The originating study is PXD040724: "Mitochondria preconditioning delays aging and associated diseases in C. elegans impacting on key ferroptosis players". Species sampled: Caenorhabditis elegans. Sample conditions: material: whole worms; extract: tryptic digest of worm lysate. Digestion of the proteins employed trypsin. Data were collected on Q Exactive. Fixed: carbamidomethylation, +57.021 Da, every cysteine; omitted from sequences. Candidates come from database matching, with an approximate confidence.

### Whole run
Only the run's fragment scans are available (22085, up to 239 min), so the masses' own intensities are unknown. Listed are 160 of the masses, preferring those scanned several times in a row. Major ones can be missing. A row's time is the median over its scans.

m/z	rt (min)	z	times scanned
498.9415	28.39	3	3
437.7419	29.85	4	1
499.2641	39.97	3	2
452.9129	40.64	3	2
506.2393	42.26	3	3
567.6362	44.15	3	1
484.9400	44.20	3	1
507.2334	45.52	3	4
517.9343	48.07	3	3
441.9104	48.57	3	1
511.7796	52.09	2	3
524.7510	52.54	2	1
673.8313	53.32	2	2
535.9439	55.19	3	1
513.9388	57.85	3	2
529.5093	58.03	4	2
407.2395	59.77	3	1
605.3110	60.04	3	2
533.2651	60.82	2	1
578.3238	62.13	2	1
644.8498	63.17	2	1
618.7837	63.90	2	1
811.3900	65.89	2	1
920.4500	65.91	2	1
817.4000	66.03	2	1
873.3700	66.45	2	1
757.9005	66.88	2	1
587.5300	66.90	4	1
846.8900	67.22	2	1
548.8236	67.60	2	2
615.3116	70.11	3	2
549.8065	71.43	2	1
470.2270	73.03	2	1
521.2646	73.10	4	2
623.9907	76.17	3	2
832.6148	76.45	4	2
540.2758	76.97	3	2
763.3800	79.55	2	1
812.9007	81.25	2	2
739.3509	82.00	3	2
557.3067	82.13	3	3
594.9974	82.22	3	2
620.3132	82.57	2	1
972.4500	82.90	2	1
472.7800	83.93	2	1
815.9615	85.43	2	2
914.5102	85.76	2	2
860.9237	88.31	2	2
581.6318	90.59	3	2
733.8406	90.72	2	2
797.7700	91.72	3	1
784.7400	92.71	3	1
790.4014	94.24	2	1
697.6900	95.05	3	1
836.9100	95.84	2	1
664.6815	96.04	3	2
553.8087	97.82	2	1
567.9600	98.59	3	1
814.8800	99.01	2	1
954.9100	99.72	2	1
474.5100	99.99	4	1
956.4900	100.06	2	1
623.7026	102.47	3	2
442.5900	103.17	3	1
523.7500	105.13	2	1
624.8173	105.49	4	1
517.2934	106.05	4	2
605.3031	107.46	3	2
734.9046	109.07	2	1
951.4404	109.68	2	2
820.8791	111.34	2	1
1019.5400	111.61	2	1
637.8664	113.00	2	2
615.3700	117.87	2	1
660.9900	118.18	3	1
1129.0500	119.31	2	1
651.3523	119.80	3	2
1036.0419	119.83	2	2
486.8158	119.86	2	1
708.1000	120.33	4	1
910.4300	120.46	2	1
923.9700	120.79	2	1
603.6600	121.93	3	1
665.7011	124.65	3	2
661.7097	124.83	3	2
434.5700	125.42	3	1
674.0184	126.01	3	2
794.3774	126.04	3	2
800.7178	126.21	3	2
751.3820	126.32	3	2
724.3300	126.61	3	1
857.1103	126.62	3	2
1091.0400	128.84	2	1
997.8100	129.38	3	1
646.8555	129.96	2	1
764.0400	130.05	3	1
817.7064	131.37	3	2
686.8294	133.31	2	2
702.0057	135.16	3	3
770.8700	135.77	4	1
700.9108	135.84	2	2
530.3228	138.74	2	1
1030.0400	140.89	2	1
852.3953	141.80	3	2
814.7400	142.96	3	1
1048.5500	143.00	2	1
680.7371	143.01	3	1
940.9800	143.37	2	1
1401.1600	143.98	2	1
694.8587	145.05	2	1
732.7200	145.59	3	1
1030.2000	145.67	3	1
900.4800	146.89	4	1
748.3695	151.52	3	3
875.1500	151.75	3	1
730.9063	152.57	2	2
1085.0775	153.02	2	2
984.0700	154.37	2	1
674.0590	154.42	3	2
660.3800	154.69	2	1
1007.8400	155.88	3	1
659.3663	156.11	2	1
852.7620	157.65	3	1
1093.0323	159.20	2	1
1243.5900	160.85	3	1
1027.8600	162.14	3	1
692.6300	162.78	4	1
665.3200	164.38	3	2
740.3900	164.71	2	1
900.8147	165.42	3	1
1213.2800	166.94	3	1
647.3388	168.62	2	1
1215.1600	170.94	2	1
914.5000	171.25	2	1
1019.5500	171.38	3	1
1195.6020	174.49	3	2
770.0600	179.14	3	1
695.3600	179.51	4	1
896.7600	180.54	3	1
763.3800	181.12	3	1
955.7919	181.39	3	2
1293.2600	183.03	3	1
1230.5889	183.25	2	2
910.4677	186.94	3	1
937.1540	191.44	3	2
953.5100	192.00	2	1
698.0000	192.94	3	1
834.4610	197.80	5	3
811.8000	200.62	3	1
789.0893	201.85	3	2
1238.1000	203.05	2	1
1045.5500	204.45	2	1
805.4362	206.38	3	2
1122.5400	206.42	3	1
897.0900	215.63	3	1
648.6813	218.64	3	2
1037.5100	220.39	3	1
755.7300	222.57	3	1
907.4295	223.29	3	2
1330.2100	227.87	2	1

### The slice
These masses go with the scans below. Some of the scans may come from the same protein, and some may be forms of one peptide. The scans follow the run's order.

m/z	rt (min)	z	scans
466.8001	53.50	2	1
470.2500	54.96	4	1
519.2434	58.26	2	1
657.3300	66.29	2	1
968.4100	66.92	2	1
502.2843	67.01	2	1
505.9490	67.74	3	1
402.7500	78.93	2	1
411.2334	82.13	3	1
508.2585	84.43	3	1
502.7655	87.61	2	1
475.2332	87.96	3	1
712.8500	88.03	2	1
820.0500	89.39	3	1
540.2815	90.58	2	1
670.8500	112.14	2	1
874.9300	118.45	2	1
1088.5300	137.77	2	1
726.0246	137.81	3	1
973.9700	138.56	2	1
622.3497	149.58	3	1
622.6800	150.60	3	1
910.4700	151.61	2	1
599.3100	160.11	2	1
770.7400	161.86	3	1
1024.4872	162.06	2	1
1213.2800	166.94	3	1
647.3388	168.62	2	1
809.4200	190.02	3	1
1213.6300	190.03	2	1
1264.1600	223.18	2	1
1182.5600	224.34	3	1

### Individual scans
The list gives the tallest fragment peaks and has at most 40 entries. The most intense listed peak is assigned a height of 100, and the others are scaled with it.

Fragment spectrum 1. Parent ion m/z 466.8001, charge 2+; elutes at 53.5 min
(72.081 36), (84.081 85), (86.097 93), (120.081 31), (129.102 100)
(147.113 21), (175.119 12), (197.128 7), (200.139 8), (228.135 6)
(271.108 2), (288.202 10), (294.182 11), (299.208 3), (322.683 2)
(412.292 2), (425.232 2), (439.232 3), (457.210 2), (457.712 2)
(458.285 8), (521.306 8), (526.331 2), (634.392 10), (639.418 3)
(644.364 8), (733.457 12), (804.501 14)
Plausible peptides:
1. KAVIGGIFK, probability 0.99
Protein: Small ribosomal subunit protein uS3 (rps-3, P48152)
Peak annotations:
ion	m/z
immonium V	72.081
immonium K-NH3	84.081
immonium L/I	86.097
immonium F	120.081
y1-H2O	129.102
y1	147.113
b2	200.139
internal IGG	228.135
y2	294.182
b3	299.208
b4	412.292
precursor-NH3++	458.285
y5	521.306
b6	526.331
y6	634.392
b7	639.418
y7	733.457
y8	804.501

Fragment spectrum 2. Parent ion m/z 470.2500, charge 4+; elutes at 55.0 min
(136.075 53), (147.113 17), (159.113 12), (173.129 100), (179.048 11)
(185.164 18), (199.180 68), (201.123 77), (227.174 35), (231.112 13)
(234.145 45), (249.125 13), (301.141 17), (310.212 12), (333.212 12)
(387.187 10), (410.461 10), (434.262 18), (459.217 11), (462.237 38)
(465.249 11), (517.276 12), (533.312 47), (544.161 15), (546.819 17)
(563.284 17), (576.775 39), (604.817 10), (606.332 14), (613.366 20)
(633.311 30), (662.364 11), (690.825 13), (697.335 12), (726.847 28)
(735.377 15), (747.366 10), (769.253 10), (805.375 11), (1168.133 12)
Plausible peptides:
1. IITVADISNTDHQHVSK, probability 0.99
Protein: C-type lectin domain-containing protein (clec-218, Q4W528)
Peak annotations:
ion	m/z
y1	147.113
a2	199.180
b2	227.174
y2	234.145
b3-H2O	310.212
y3	333.212
internal TVAD	387.187
y10++	576.775
b6	613.366
y11++	633.311
y12++	690.825
y6	735.377

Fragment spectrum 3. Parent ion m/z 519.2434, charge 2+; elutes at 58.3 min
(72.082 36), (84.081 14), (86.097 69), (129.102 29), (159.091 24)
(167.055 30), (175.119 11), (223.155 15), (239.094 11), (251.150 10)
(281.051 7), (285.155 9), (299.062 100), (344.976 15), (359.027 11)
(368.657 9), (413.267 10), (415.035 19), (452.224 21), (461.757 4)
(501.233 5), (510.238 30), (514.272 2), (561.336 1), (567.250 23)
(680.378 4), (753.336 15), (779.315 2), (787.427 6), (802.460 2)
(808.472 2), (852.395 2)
Plausible peptides:
1. QGVWDYNR, probability 0.99
Protein: Neuropeptide-Like Protein (spig-20, Q95YC6)
Peak annotations:
ion	m/z
immonium V	72.082
immonium W	159.091
y1	175.119
b3	285.155
y5-NH3++	368.657
y3	452.224
precursor-H2O++	510.238
y4	567.250
y5	753.336
y6	852.395

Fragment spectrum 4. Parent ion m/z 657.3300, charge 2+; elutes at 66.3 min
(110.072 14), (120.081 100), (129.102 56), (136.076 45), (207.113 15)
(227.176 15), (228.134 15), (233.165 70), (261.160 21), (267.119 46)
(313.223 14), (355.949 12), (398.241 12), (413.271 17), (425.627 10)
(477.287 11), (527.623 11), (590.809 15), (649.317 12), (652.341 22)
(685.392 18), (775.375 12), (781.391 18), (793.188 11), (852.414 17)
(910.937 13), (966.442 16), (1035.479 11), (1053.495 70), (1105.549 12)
Plausible peptides:
1. IFSNAEFQTTR, probability 0.90
Protein: Calpain catalytic domain-containing protein (clp-7, Q9N4B1)
Peak annotations:
ion	m/z
immonium F	120.081
a2	233.165
b2	261.160
y5	652.341
y6	781.391
y7	852.414
y9-H2O	1035.479
y9	1053.495

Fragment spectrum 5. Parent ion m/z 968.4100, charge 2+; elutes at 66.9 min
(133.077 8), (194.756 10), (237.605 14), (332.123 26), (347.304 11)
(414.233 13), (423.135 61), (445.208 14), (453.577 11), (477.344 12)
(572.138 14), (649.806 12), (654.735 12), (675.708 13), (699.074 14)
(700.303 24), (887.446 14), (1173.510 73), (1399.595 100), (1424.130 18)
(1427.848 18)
Plausible peptides: no confident match

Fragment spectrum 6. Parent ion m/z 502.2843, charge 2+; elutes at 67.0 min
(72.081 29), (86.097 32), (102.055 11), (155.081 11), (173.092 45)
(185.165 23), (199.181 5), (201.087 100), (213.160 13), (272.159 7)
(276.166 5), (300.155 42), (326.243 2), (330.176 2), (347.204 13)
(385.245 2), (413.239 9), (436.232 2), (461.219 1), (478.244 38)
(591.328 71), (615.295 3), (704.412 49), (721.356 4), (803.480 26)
Plausible peptides:
1. AEVIIMATR, probability 0.99
Protein: Small ribosomal subunit protein uS3 (rps-3, P48152)
Peak annotations:
ion	m/z
immonium V	72.081
immonium L/I	86.097
immonium E	102.055
a2	173.092
internal VI-CO	185.165
b2	201.087
internal VI	213.160
a3	272.159
y2	276.166
b3	300.155
internal VII	326.243
y3-NH3	330.176
y3	347.204
a4	385.245
b4	413.239
y4-NH3	461.219
y4	478.244
y5	591.328
y6	704.412
y7	803.480

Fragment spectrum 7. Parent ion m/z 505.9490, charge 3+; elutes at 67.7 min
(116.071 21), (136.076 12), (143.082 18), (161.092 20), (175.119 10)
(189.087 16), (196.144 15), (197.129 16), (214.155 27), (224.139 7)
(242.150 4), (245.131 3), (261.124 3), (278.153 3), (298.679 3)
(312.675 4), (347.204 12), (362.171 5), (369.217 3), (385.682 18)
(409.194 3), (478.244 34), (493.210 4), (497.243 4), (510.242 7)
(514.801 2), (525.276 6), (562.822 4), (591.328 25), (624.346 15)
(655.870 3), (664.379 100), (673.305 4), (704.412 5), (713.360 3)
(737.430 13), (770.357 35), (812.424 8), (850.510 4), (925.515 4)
Relative to scan 6, the neutral mass is about 512.27 Da heavier. Shared peaks include scan 6's y3, y4, y5 and y6. Shifted by that mass: that scan's b2 to 713.360 (b7 here), b3 to 812.424 (b8 here), b4 to 925.515 (b9 here).
Plausible peptides:
1. STPARAEVIIMATR, probability 0.99
Protein: Small ribosomal subunit protein uS3 (rps-3, P48152)
Peak annotations:
ion	m/z
a2	161.092
y1	175.119
b2	189.087
internal IM	245.131
y3	347.204
y4	478.244
internal PARAE	525.276
y5	591.328
internal PARAEV	624.346
y12-NH3++	655.870
y12++	664.379
y6	704.412
b7	713.360
b8	812.424
b9	925.515

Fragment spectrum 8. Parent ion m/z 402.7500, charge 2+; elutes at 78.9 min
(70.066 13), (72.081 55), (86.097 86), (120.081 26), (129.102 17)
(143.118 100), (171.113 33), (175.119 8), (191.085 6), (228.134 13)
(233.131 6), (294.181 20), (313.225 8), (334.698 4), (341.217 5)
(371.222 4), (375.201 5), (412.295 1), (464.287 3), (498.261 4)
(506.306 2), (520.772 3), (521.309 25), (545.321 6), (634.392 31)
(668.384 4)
Compared with scan 1, this peptide measures about 128.10 Da lighter. Recurring here: that scan's y2, y5 and y6. Shifted by that mass: scan 1's b3 to 171.113 (b2 here).
Plausible peptides:
1. AVIGGIFK, probability 0.90
Protein: Small ribosomal subunit protein uS3 (rps-3, P48152)
Peak annotations:
ion	m/z
immonium V	72.081
immonium L/I	86.097
immonium F	120.081
y1-H2O	129.102
a2	143.118
b2	171.113
internal IGG	228.134
y2	294.181
a4	313.225
b4	341.217
internal GGIF	375.201
y4	464.287
y5	521.309
y6	634.392

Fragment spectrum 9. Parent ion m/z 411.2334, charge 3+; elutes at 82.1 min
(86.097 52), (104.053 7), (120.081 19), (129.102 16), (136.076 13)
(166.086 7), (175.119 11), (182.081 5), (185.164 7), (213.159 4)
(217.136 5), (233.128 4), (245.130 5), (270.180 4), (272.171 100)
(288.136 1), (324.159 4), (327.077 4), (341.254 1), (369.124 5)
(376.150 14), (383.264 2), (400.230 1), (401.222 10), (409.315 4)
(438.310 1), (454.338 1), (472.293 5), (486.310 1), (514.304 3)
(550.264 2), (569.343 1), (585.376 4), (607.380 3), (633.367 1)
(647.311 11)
Plausible peptides:
1. VKIMLPYDPR, probability 0.99
Protein: Small ribosomal subunit protein uS3 (rps-3, P48152)
Peak annotations:
ion	m/z
immonium L/I	86.097
immonium M	104.053
immonium Y	136.076
y1	175.119
internal IM-CO	217.136
internal IM	245.130
y2	272.171
y5++	324.159
b3	341.254
internal PYD	376.150
b4	472.293
internal KIML	486.310
y4	550.264
b5	585.376
y5	647.311

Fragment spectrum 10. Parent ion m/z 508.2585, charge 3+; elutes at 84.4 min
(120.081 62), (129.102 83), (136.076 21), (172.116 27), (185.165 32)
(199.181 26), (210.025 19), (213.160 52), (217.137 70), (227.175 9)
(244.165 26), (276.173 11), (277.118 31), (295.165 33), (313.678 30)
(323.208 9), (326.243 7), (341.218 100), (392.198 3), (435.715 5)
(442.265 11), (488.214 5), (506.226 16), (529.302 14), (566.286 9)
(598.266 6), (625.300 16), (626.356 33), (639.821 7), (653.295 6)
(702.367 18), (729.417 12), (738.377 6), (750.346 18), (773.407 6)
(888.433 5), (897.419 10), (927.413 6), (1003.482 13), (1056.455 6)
Plausible peptides:
1. MLFKDDFPSTPPK, probability 0.99
Protein: SUMO-conjugating enzyme UBC9 (ubc-9, Q95017)
Peak annotations:
ion	m/z
immonium F	120.081
y1-H2O	129.102
a2	217.137
y2	244.165
internal FK	276.173
y6++	313.678
y3-H2O	323.208
y3	341.218
b3	392.198
y8-H2O++	435.715
y4	442.265
internal FKDD	506.226
y5	529.302
y10++	566.286
y6	626.356
y11++	639.821
b6	750.346
y7	773.407
y8	888.433
b7	897.419
y9	1003.482

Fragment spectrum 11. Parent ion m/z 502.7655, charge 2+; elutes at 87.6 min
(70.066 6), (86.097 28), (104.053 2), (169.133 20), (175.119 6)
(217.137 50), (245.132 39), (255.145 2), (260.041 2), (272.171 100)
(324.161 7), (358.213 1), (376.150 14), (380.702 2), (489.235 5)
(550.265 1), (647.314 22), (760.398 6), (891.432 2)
Against scan 9, this peptide measures about 227.16 Da lighter. The peaks in common include scan 9's y1, y2, y4, y5 and y5++. Moved by the same mass: that scan's b4 to 245.132 (b2 here), b5 to 358.213 (b3 here).
Plausible peptides:
1. IMLPYDPR, probability 0.99
Protein: Small ribosomal subunit protein uS3 (rps-3, P48152)
Peak annotations:
ion	m/z
immonium P	70.066
immonium L/I	86.097
immonium M	104.053
y1	175.119
a2	217.137
b2	245.132
y2-NH3	255.145
y2	272.171
y5++	324.161
b3	358.213
internal PYD	376.150
y6++	380.702
internal LPYD	489.235
y4	550.265
y5	647.314
y6	760.398
y7	891.432

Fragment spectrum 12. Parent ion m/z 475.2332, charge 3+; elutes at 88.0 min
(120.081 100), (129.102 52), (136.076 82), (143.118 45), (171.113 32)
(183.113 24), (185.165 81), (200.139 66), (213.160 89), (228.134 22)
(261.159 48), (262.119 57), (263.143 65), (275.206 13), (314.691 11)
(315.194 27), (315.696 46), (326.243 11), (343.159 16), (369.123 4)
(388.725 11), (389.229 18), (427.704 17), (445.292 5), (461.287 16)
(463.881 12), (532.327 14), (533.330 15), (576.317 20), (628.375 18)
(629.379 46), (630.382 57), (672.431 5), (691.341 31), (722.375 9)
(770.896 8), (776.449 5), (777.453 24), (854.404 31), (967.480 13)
Plausible peptides:
1. NLNDLYDDWKK, probability 0.99
Protein: Neuropeptide-Like Protein (spig-20, Q95YC6)
Peak annotations:
ion	m/z
y1-H2O	129.102
immonium Y	136.076
a2	200.139
b2	228.134
y2	275.206
internal LND	343.159
y6++	427.704
y3	461.287
y4	576.317
y5	691.341
y6	854.404
y7	967.480

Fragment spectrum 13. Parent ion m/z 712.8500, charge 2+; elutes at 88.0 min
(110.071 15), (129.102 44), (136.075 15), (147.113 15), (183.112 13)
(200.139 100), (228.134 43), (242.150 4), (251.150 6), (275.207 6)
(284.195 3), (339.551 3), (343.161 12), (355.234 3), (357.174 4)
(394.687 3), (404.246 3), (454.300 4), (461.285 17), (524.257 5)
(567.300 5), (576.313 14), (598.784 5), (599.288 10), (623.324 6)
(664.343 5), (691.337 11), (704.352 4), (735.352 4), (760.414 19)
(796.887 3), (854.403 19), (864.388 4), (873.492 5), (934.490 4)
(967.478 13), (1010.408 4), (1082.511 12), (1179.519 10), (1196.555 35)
Plausible peptides:
1. NLNDLYDDWKK isolated at M+1, probability 0.99
Protein: Neuropeptide-Like Protein (spig-20, Q95YC6)
Peak annotations:
ion	m/z
y1-H2O	129.102
immonium Y	136.075
y1	147.113
a2	200.139
b2	228.134
y2	275.207
internal LND	343.161
y3	461.285
y4	576.313
y9++	598.784
y9++ M+1	599.288
y5	691.337
y6	854.403
y7	967.478
y8	1082.511
y9-NH3	1179.519
y9	1196.555

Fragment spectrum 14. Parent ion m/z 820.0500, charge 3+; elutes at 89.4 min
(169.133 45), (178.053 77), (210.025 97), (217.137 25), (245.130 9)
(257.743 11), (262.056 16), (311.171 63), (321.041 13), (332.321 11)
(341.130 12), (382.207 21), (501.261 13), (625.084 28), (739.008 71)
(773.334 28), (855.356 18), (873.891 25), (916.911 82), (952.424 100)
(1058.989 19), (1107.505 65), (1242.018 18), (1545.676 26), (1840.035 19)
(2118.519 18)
Plausible peptides:
1. LMPNVASSIGAGASTMCYEKNEK, probability 0.60
Protein: Putative pyrroline-5-carboxylate reductase 4 (pycr-4, Q20848), if the peptide is right
Peak annotations:
ion	m/z
a2	217.137
b2	245.130
internal PNV	311.171
internal PNVA	382.207
y4-NH3	501.261
y14++	773.334
y17++	916.911
y18++	952.424
y20++	1058.989
y21++	1107.505
y14	1545.676

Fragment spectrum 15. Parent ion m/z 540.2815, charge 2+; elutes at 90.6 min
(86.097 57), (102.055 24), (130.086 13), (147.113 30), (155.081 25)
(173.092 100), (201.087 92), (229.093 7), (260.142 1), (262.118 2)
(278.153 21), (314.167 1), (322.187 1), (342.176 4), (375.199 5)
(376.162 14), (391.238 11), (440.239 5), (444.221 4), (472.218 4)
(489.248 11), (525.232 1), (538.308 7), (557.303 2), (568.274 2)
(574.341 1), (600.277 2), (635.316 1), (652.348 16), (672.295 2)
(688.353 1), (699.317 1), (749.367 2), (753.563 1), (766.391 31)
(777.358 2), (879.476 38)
Plausible peptides:
1. AELNNFLMK, probability 0.99
Protein: Small ribosomal subunit protein uS3 (rps-3, P48152)
Peak annotations:
ion	m/z
immonium L/I	86.097
immonium E	102.055
y1-NH3	130.086
y1	147.113
a2	173.092
b2	201.087
internal NN	229.093
y2-H2O	260.142
internal NF	262.118
y2	278.153
internal LNN	342.176
internal NNF	376.162
y3	391.238
y7++	440.239
internal LNNF	489.248
b5-NH3	525.232
y4	538.308
y5-NH3	635.316
y5	652.348
b6-NH3	672.295
y6-NH3	749.367
y6	766.391
y7	879.476

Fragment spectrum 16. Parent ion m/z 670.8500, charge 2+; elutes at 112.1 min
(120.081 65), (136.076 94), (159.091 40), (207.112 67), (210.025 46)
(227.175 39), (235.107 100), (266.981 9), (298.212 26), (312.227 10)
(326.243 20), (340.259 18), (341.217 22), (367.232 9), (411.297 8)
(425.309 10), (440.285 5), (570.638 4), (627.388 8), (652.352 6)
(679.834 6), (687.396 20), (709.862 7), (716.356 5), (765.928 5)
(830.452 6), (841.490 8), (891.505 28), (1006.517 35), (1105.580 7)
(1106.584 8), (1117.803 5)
Plausible peptides:
1. YAVDGFGEILQK isolated at M+1, probability 0.80
Peak annotations:
ion	m/z
immonium F	120.081
immonium Y	136.076
a2	207.112
internal IL	227.175
b2	235.107
y6	687.396
y8	891.505
y9	1006.517
y10	1105.580
y10 M+1	1106.584

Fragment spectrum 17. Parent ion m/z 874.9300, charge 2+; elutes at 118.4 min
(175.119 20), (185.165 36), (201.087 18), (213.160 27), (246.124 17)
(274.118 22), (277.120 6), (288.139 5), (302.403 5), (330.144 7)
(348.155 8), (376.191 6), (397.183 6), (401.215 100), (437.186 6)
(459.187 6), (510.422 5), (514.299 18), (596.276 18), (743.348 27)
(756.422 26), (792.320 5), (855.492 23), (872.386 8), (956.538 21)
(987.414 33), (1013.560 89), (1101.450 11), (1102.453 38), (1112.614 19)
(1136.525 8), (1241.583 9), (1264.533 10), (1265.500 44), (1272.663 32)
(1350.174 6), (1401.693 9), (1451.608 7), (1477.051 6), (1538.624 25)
Plausible peptides:
1. EFAECVGTVELIPER, probability 0.99
Protein: Putative pyrroline-5-carboxylate reductase 4 (pycr-4, Q20848)
Peak annotations:
ion	m/z
y1	175.119
internal AE	201.087
b2	277.120
b3-H2O	330.144
b3	348.155
y3	401.215
b4-H2O	459.187
y4	514.299
y6	756.422
y7	855.492
y8	956.538
y9	1013.560
y10	1112.614
y11	1272.663
y12	1401.693

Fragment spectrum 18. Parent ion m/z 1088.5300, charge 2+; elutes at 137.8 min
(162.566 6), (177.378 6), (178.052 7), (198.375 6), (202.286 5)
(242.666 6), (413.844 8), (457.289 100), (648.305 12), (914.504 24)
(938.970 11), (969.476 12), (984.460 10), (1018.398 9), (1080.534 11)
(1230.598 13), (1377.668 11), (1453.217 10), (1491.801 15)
Plausible peptides:
1. NADGTLNLFNWECAIPGRK, probability 0.60
Protein: SUMO-conjugating enzyme UBC9 (ubc-9, Q95017), if the peptide is right
Peak annotations:
ion	m/z
y4	457.289
y10	1230.598
y11	1377.668

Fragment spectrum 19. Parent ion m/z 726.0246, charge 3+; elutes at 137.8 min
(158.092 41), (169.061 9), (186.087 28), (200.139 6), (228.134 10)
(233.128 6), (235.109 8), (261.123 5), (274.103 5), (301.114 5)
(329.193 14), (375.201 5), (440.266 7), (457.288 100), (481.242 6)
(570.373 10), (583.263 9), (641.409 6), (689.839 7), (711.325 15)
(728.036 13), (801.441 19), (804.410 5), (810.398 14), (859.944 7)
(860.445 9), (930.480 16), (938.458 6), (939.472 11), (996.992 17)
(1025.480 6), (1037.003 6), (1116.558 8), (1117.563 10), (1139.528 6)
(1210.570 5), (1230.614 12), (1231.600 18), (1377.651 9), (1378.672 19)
Plausible peptides:
1. NADGTLNLFNWECAIPGRK, probability 0.99
Protein: SUMO-conjugating enzyme UBC9 (ubc-9, Q95017)
Peak annotations:
ion	m/z
a2	158.092
b2-NH3	169.061
b2	186.087
internal LN-CO	200.139
internal LN	228.134
internal DGT	274.103
b3	301.114
internal NLF	375.201
y4-NH3	440.266
y4	457.288
y5	570.373
y6	641.409
y7	801.441
y8	930.480
y9	1116.558
y9 M+1	1117.563
y10	1230.614

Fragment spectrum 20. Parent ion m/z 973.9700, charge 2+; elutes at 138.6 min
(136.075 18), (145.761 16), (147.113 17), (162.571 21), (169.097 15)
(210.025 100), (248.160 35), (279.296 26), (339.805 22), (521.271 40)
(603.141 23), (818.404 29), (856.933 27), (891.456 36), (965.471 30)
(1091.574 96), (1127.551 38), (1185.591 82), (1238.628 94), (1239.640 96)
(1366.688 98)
Plausible peptides:
1. YGTCVQFSIEQLSWTK, probability 0.90
Protein: C-type lectin domain-containing protein (clec-218, Q4W528)
Peak annotations:
ion	m/z
immonium Y	136.075
y1	147.113
y2	248.160
y4	521.271
y7	891.456
y9	1091.574
y10	1238.628
y10 M+1	1239.640
y11	1366.688

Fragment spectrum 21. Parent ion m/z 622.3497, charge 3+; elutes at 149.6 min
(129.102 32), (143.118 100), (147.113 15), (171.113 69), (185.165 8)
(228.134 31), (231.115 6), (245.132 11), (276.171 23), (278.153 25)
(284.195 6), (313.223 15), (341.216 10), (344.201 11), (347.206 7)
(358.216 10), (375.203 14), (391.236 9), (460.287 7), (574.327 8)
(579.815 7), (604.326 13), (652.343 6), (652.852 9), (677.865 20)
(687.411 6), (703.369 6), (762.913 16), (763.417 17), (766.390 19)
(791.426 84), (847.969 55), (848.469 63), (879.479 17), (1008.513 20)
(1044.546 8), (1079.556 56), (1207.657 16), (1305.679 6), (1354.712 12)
Compared with scan 15, the neutral mass is about 785.48 Da heavier. Recurring here: that scan's y1, y2, y3, y5, y6 and y7.
Plausible peptides:
1. AVIGGIFKAELNNFLMK, probability 0.99
Protein: Small ribosomal subunit protein uS3 (rps-3, P48152)
Peak annotations:
ion	m/z
y1-H2O	129.102
a2	143.118
y1	147.113
b2	171.113
internal LN	228.134
internal LM	245.132
internal FK	276.171
y2	278.153
b3	284.195
a4	313.223
b4	341.216
internal FKA	347.206
internal NFL	375.203
y3	391.236
y10++	604.326
y5	652.343
y11++	677.865
y13++	762.913
y13++ M+1	763.417
y6	766.390
y14++	791.426
y15++	847.969
y15++ M+1	848.469
y7	879.479
y8	1008.513
y9	1079.556
y10	1207.657
y11	1354.712

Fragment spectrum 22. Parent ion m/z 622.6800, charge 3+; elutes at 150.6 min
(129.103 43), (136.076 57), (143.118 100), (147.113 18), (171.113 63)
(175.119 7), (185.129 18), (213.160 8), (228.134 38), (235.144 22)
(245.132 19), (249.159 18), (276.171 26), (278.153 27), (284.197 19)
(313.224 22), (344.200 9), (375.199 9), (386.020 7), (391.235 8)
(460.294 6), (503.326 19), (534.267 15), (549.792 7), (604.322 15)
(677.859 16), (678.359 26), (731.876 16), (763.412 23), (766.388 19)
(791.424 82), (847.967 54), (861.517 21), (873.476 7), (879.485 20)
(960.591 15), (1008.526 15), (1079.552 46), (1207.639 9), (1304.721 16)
Plausible peptides:
1. AVIGGIFKAELNNFLMK isolated at M+1, probability 0.99
Protein: Small ribosomal subunit protein uS3 (rps-3, P48152)
Peak annotations:
ion	m/z
y1-H2O	129.103
a2	143.118
y1	147.113
b2	171.113
internal VI	213.160
internal LN	228.134
internal LM	245.132
internal FK	276.171
y2	278.153
b3	284.197
internal NFL	375.199
y3	391.235
internal IFKA	460.294
y10++	604.322
y11++	677.859
y11++ M+1	678.359
y6	766.388
y14++	791.424
y15++	847.967
y7	879.485
y8	1008.526
y9	1079.552
y10	1207.639

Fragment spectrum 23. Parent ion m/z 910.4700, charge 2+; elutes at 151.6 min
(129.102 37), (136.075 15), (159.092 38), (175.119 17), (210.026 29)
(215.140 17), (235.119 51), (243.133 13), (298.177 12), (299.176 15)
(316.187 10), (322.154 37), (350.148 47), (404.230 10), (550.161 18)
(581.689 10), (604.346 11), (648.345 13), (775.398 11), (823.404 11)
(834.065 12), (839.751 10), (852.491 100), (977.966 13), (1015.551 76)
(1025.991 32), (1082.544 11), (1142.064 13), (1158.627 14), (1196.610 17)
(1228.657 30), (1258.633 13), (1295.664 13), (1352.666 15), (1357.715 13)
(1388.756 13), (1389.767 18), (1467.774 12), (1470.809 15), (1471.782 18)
Plausible peptides:
1. WYLENVYPQLEIPR, probability 0.90
Protein: Polypeptide N-acetylgalactosaminyltransferase 4 (gly-4, Q8I136)
Peak annotations:
ion	m/z
immonium Y	136.075
immonium W	159.092
y1	175.119
internal LE-CO	215.140
internal LE	243.133
a2	322.154
b2	350.148
y7	852.491
y8	1015.551
y10	1228.657
y11	1357.715
y12	1470.809

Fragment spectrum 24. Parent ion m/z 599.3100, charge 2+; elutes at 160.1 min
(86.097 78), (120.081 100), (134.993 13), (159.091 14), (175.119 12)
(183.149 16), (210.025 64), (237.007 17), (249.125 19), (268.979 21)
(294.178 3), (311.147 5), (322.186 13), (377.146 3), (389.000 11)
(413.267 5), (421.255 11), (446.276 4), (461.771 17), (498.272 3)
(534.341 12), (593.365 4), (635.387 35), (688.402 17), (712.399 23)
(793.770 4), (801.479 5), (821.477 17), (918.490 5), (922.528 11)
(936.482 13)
Plausible peptides:
1. GGFDWTLVFR, probability 0.99
Protein: Polypeptide N-acetylgalactosaminyltransferase 4 (gly-4, Q8I136)
Peak annotations:
ion	m/z
immonium L/I	86.097
immonium F	120.081
immonium W	159.091
y1	175.119
y2	322.186
b4	377.146
y3	421.255
y4	534.341
y5	635.387
y6	821.477
y7-H2O	918.490
y7	936.482

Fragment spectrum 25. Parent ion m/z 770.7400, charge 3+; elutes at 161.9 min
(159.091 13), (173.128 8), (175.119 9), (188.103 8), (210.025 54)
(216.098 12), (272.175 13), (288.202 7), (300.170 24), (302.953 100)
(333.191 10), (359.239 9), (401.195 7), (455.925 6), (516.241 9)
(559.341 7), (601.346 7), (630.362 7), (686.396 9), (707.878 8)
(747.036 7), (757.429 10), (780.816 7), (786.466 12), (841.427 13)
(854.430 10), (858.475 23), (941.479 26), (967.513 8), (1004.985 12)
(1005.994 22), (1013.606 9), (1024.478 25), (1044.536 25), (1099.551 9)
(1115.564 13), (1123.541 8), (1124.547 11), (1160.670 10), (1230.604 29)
Plausible peptides:
1. LCLELPAGLIDAGETAQQAAIR, probability 0.99
Protein: Putative nudix hydrolase 2 (ndx-2, O61902)
Peak annotations:
ion	m/z
y1	175.119
y2	288.202
y3	359.239
b4	516.241
y6	686.396
y7	757.429
b8	854.430
y8	858.475
b9	967.513
y10	1044.536
y11	1115.564
y12	1230.604

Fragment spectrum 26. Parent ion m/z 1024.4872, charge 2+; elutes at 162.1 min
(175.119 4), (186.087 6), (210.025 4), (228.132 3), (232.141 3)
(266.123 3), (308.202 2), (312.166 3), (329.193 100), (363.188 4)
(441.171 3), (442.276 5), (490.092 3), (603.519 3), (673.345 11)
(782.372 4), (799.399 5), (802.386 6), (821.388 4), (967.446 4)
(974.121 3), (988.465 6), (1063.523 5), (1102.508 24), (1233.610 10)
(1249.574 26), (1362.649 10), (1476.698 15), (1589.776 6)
Relative to scan 19, the neutral mass is about 128.09 Da lighter. The peaks in common include that scan's b2. Moved by the same mass: scan 19's y4 to 329.193 (y3 here), y5 to 442.276 (y4 here), y7 to 673.345 (y6 here), y8 to 802.386 (y7 here), y9 to 988.465 (y8 here).
Plausible peptides:
1. NADGTLNLFNWECAIPGR, probability 0.99
Protein: SUMO-conjugating enzyme UBC9 (ubc-9, Q95017)
Peak annotations:
ion	m/z
y1	175.119
b2	186.087
internal LN	228.132
y2	232.141
y3-NH3	312.166
y3	329.193
b5-H2O	441.171
y4	442.276
y6	673.345
b8-NH3	782.372
b8	799.399
y7	802.386
y8	988.465
y9	1102.508
y10	1249.574
y11	1362.649
y12	1476.698
y13	1589.776

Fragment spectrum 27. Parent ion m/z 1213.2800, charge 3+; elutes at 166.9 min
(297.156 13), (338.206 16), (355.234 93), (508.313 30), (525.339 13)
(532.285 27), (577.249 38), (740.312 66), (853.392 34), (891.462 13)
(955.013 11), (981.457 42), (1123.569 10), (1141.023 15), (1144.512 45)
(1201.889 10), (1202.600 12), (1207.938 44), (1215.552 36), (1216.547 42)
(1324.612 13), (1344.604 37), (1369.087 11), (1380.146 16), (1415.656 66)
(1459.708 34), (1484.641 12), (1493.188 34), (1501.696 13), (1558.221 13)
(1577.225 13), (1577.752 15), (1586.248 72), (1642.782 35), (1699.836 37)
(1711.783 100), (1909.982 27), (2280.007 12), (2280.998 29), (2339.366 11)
Plausible peptides:
1. QLLIGIQDLLNHPNIEDPAQAEAYQIYCQNR, probability 0.90
Protein: SUMO-conjugating enzyme UBC9 (ubc-9, Q95017)
Peak annotations:
ion	m/z
internal PAQ	297.156
b3-NH3	338.206
b3	355.234
b5-NH3	508.313
b5	525.339
y4	577.249
y5	740.312
y6	853.392
b17-H2O++	955.013
y7	981.457
y8	1144.512
y9	1215.552
y9 M+1	1216.547
y10	1344.604
y27-NH3++	1577.225
y14	1711.783
b17-NH3	1909.982
y19	2280.007
y19 M+1	2280.998

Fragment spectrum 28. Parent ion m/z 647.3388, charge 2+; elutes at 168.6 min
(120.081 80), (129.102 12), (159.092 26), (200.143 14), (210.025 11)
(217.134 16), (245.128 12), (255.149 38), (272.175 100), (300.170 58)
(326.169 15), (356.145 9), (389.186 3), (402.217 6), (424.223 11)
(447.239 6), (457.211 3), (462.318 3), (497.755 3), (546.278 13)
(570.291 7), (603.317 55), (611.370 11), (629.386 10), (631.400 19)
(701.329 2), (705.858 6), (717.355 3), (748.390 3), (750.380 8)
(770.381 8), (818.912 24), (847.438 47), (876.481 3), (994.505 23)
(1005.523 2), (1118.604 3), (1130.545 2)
Plausible peptides:
1. WLFPFPVEMK, probability 0.90
Protein: Beta-hexosaminidase A (hex-1, Q22492)
Peak annotations:
ion	m/z
immonium F	120.081
y1-H2O	129.102
immonium W	159.092
internal FP-CO	217.134
internal FP	245.128
a2	272.175
b2	300.170
internal PVE	326.169
y3-H2O	389.186
y7++	424.223
b3	447.239
internal PVEM	457.211
y8++	497.755
internal PFPVE	570.291
y5	603.317
internal PFPVEM	701.329
y6	750.380
y7	847.438
y8	994.505
Likely interfering peptide: ASFPEEYLEKVEEMLK, charge 3, m/z 647.99; its peaks: y6 748.390, y7 876.481, y8 1005.523, y9 1118.604

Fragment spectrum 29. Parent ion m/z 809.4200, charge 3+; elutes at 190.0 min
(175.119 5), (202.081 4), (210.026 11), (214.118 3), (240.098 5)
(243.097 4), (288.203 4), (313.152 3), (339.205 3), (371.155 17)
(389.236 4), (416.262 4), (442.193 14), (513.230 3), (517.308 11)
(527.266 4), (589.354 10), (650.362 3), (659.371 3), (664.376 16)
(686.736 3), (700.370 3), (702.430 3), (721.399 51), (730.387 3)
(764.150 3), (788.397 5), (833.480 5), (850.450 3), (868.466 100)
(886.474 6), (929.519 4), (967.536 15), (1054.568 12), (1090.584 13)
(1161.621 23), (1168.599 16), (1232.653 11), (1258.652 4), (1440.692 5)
Plausible peptides:
1. MGSVGLLEVASNVNSVFGFTQIR isolated at M+1, probability 0.50
2. MGSVGLLEVASN(+0.98)VNSVFGFTQIR, probability 0.45
The extra dalton could be deamidation or an isotope peak.
Protein: C-type lectin domain-containing protein (clec-218, Q4W528)
Peak annotations (top candidate):
ion	m/z
y1	175.119
internal SN	202.081
internal NV	214.118
y2	288.203
y3	416.262
y4	517.308
b6-H2O	527.266
y5	664.376
y6	721.399
y7-H2O	850.450
y7	868.466
b9	886.474
y8	967.536
y9	1054.568

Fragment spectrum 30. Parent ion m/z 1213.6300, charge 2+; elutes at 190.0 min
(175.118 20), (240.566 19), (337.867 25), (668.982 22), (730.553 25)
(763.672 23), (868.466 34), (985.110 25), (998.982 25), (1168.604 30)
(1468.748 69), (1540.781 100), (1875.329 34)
Plausible peptides:
1. MGSVGLLEVASNVNSVFGFTQIR isolated at M+1, probability 0.45
2. MGSVGLLEVASN(+0.98)VNSVFGFTQIR, probability 0.15
The extra dalton could be deamidation or an isotope peak.
Protein: C-type lectin domain-containing protein (clec-218, Q4W528), if the peptide is right
Peak annotations (top candidate):
ion	m/z
y1	175.118
y7	868.466
y10	1168.604
y13	1468.748
b16-NH3	1540.781

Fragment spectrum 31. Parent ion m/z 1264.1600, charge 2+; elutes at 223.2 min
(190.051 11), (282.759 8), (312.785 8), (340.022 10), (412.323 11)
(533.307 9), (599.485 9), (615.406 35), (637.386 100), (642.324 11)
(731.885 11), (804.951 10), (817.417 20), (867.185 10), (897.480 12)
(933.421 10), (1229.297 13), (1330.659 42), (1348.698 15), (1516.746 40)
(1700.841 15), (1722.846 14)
Plausible peptides:
1. ELVWGGIAAIWGELVDNTNIEAR isolated at M+1, probability 0.90
Protein: Beta-hexosaminidase A (hex-1, Q22492)
Peak annotations:
ion	m/z
b6	642.324
y7	817.417
b9	897.480
y12	1330.659
y13	1516.746

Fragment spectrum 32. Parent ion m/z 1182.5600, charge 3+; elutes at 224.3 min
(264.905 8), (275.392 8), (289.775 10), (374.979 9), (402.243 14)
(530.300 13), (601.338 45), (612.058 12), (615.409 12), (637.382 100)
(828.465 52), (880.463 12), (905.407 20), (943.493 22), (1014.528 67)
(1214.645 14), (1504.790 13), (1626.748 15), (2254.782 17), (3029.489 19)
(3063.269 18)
Plausible peptides:
1. CFNPAMAIGGSSPAWTFMYIESLADGAVAQGLGR, probability 0.60
Protein: Putative pyrroline-5-carboxylate reductase 4 (pycr-4, Q20848), if the peptide is right
Peak annotations:
ion	m/z
y4	402.243
y5	530.300
y6	601.338
y9	828.465
y10	943.493
y11	1014.528
y13	1214.645

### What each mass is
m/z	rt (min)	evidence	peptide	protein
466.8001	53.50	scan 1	KAVIGGIFK	rps-3
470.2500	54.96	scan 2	IITVADISNTDHQHVSK	clec-218
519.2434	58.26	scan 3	QGVWDYNR	spig-20
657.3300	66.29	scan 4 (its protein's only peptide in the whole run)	IFSNAEFQTTR	clp-7 (rests on one peptide)
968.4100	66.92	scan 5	unassigned	-
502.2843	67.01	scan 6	AEVIIMATR	rps-3
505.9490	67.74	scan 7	STPARAEVIIMATR	rps-3
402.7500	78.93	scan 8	AVIGGIFK	rps-3
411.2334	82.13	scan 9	VKIMLPYDPR	rps-3
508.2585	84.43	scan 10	MLFKDDFPSTPPK	ubc-9
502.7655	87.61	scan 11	IMLPYDPR	rps-3
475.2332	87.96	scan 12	NLNDLYDDWKK	spig-20
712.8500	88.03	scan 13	NLNDLYDDWKK isolated at M+1	spig-20
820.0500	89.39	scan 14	LMPNVASSIGAGASTMCYEKNEK (uncertain)	pycr-4, if the peptide is right
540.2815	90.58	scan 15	AELNNFLMK	rps-3
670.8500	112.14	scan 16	YAVDGFGEILQK isolated at M+1 (uncertain)	-
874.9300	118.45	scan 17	EFAECVGTVELIPER	pycr-4
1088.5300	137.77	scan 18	NADGTLNLFNWECAIPGRK (uncertain)	ubc-9, if the peptide is right
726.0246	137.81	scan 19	NADGTLNLFNWECAIPGRK	ubc-9
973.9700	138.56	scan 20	YGTCVQFSIEQLSWTK	clec-218
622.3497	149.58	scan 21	AVIGGIFKAELNNFLMK	rps-3
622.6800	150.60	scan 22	AVIGGIFKAELNNFLMK isolated at M+1	rps-3
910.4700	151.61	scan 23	WYLENVYPQLEIPR	gly-4
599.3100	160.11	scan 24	GGFDWTLVFR	gly-4
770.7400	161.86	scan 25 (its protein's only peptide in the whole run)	LCLELPAGLIDAGETAQQAAIR	ndx-2 (rests on one peptide)
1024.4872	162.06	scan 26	NADGTLNLFNWECAIPGR	ubc-9
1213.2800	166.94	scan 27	QLLIGIQDLLNHPNIEDPAQAEAYQIYCQNR	ubc-9
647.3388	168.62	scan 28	WLFPFPVEMK	hex-1
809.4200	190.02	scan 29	MGSVGLLEVASNVNSVFGFTQIR isolated at M+1 (uncertain)	clec-218
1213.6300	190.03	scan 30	MGSVGLLEVASNVNSVFGFTQIR isolated at M+1 (only a guess)	clec-218, if the peptide is right
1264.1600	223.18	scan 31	ELVWGGIAAIWGELVDNTNIEAR isolated at M+1	hex-1
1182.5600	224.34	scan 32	CFNPAMAIGGSSPAWTFMYIESLADGAVAQGLGR (uncertain)	pycr-4, if the peptide is right

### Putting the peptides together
- Scans 1, 6, 7, 8, 9, 11, 15, 21 and 22: 8 peptides of Small ribosomal subunit protein uS3 (rps-3, P48152). These scans cover residues 12-29, 43-56 and 188-197 of its 247 residues.
- Scans 2, 20 and 29: 3 peptides of C-type lectin domain-containing protein (clec-218, Q4W528). These scans cover residues 49-71, 181-197 and 251-266 of its 389 residues. Scan 30 may belong here too.
- Scans 3, 12 and 13: 2 peptides of Neuropeptide-Like Protein (spig-20, Q95YC6). These scans cover residues 38-45 and 61-71 of its 101 residues.
- Scans 10, 19, 26 and 27: 4 peptides of SUMO-conjugating enzyme UBC9 (ubc-9, Q95017). These scans cover residues 31-49, 62-74 and 111-141 of its 166 residues. Scan 18 may belong here too.
- Scans 23 and 24: 2 peptides of Polypeptide N-acetylgalactosaminyltransferase 4 (gly-4, Q8I136). These scans cover residues 287-296 and 443-456 of its 589 residues.
- Scans 28 and 31: 2 peptides of Beta-hexosaminidase A (hex-1, Q22492). These scans cover residues 79-88 and 467-489 of its 555 residues.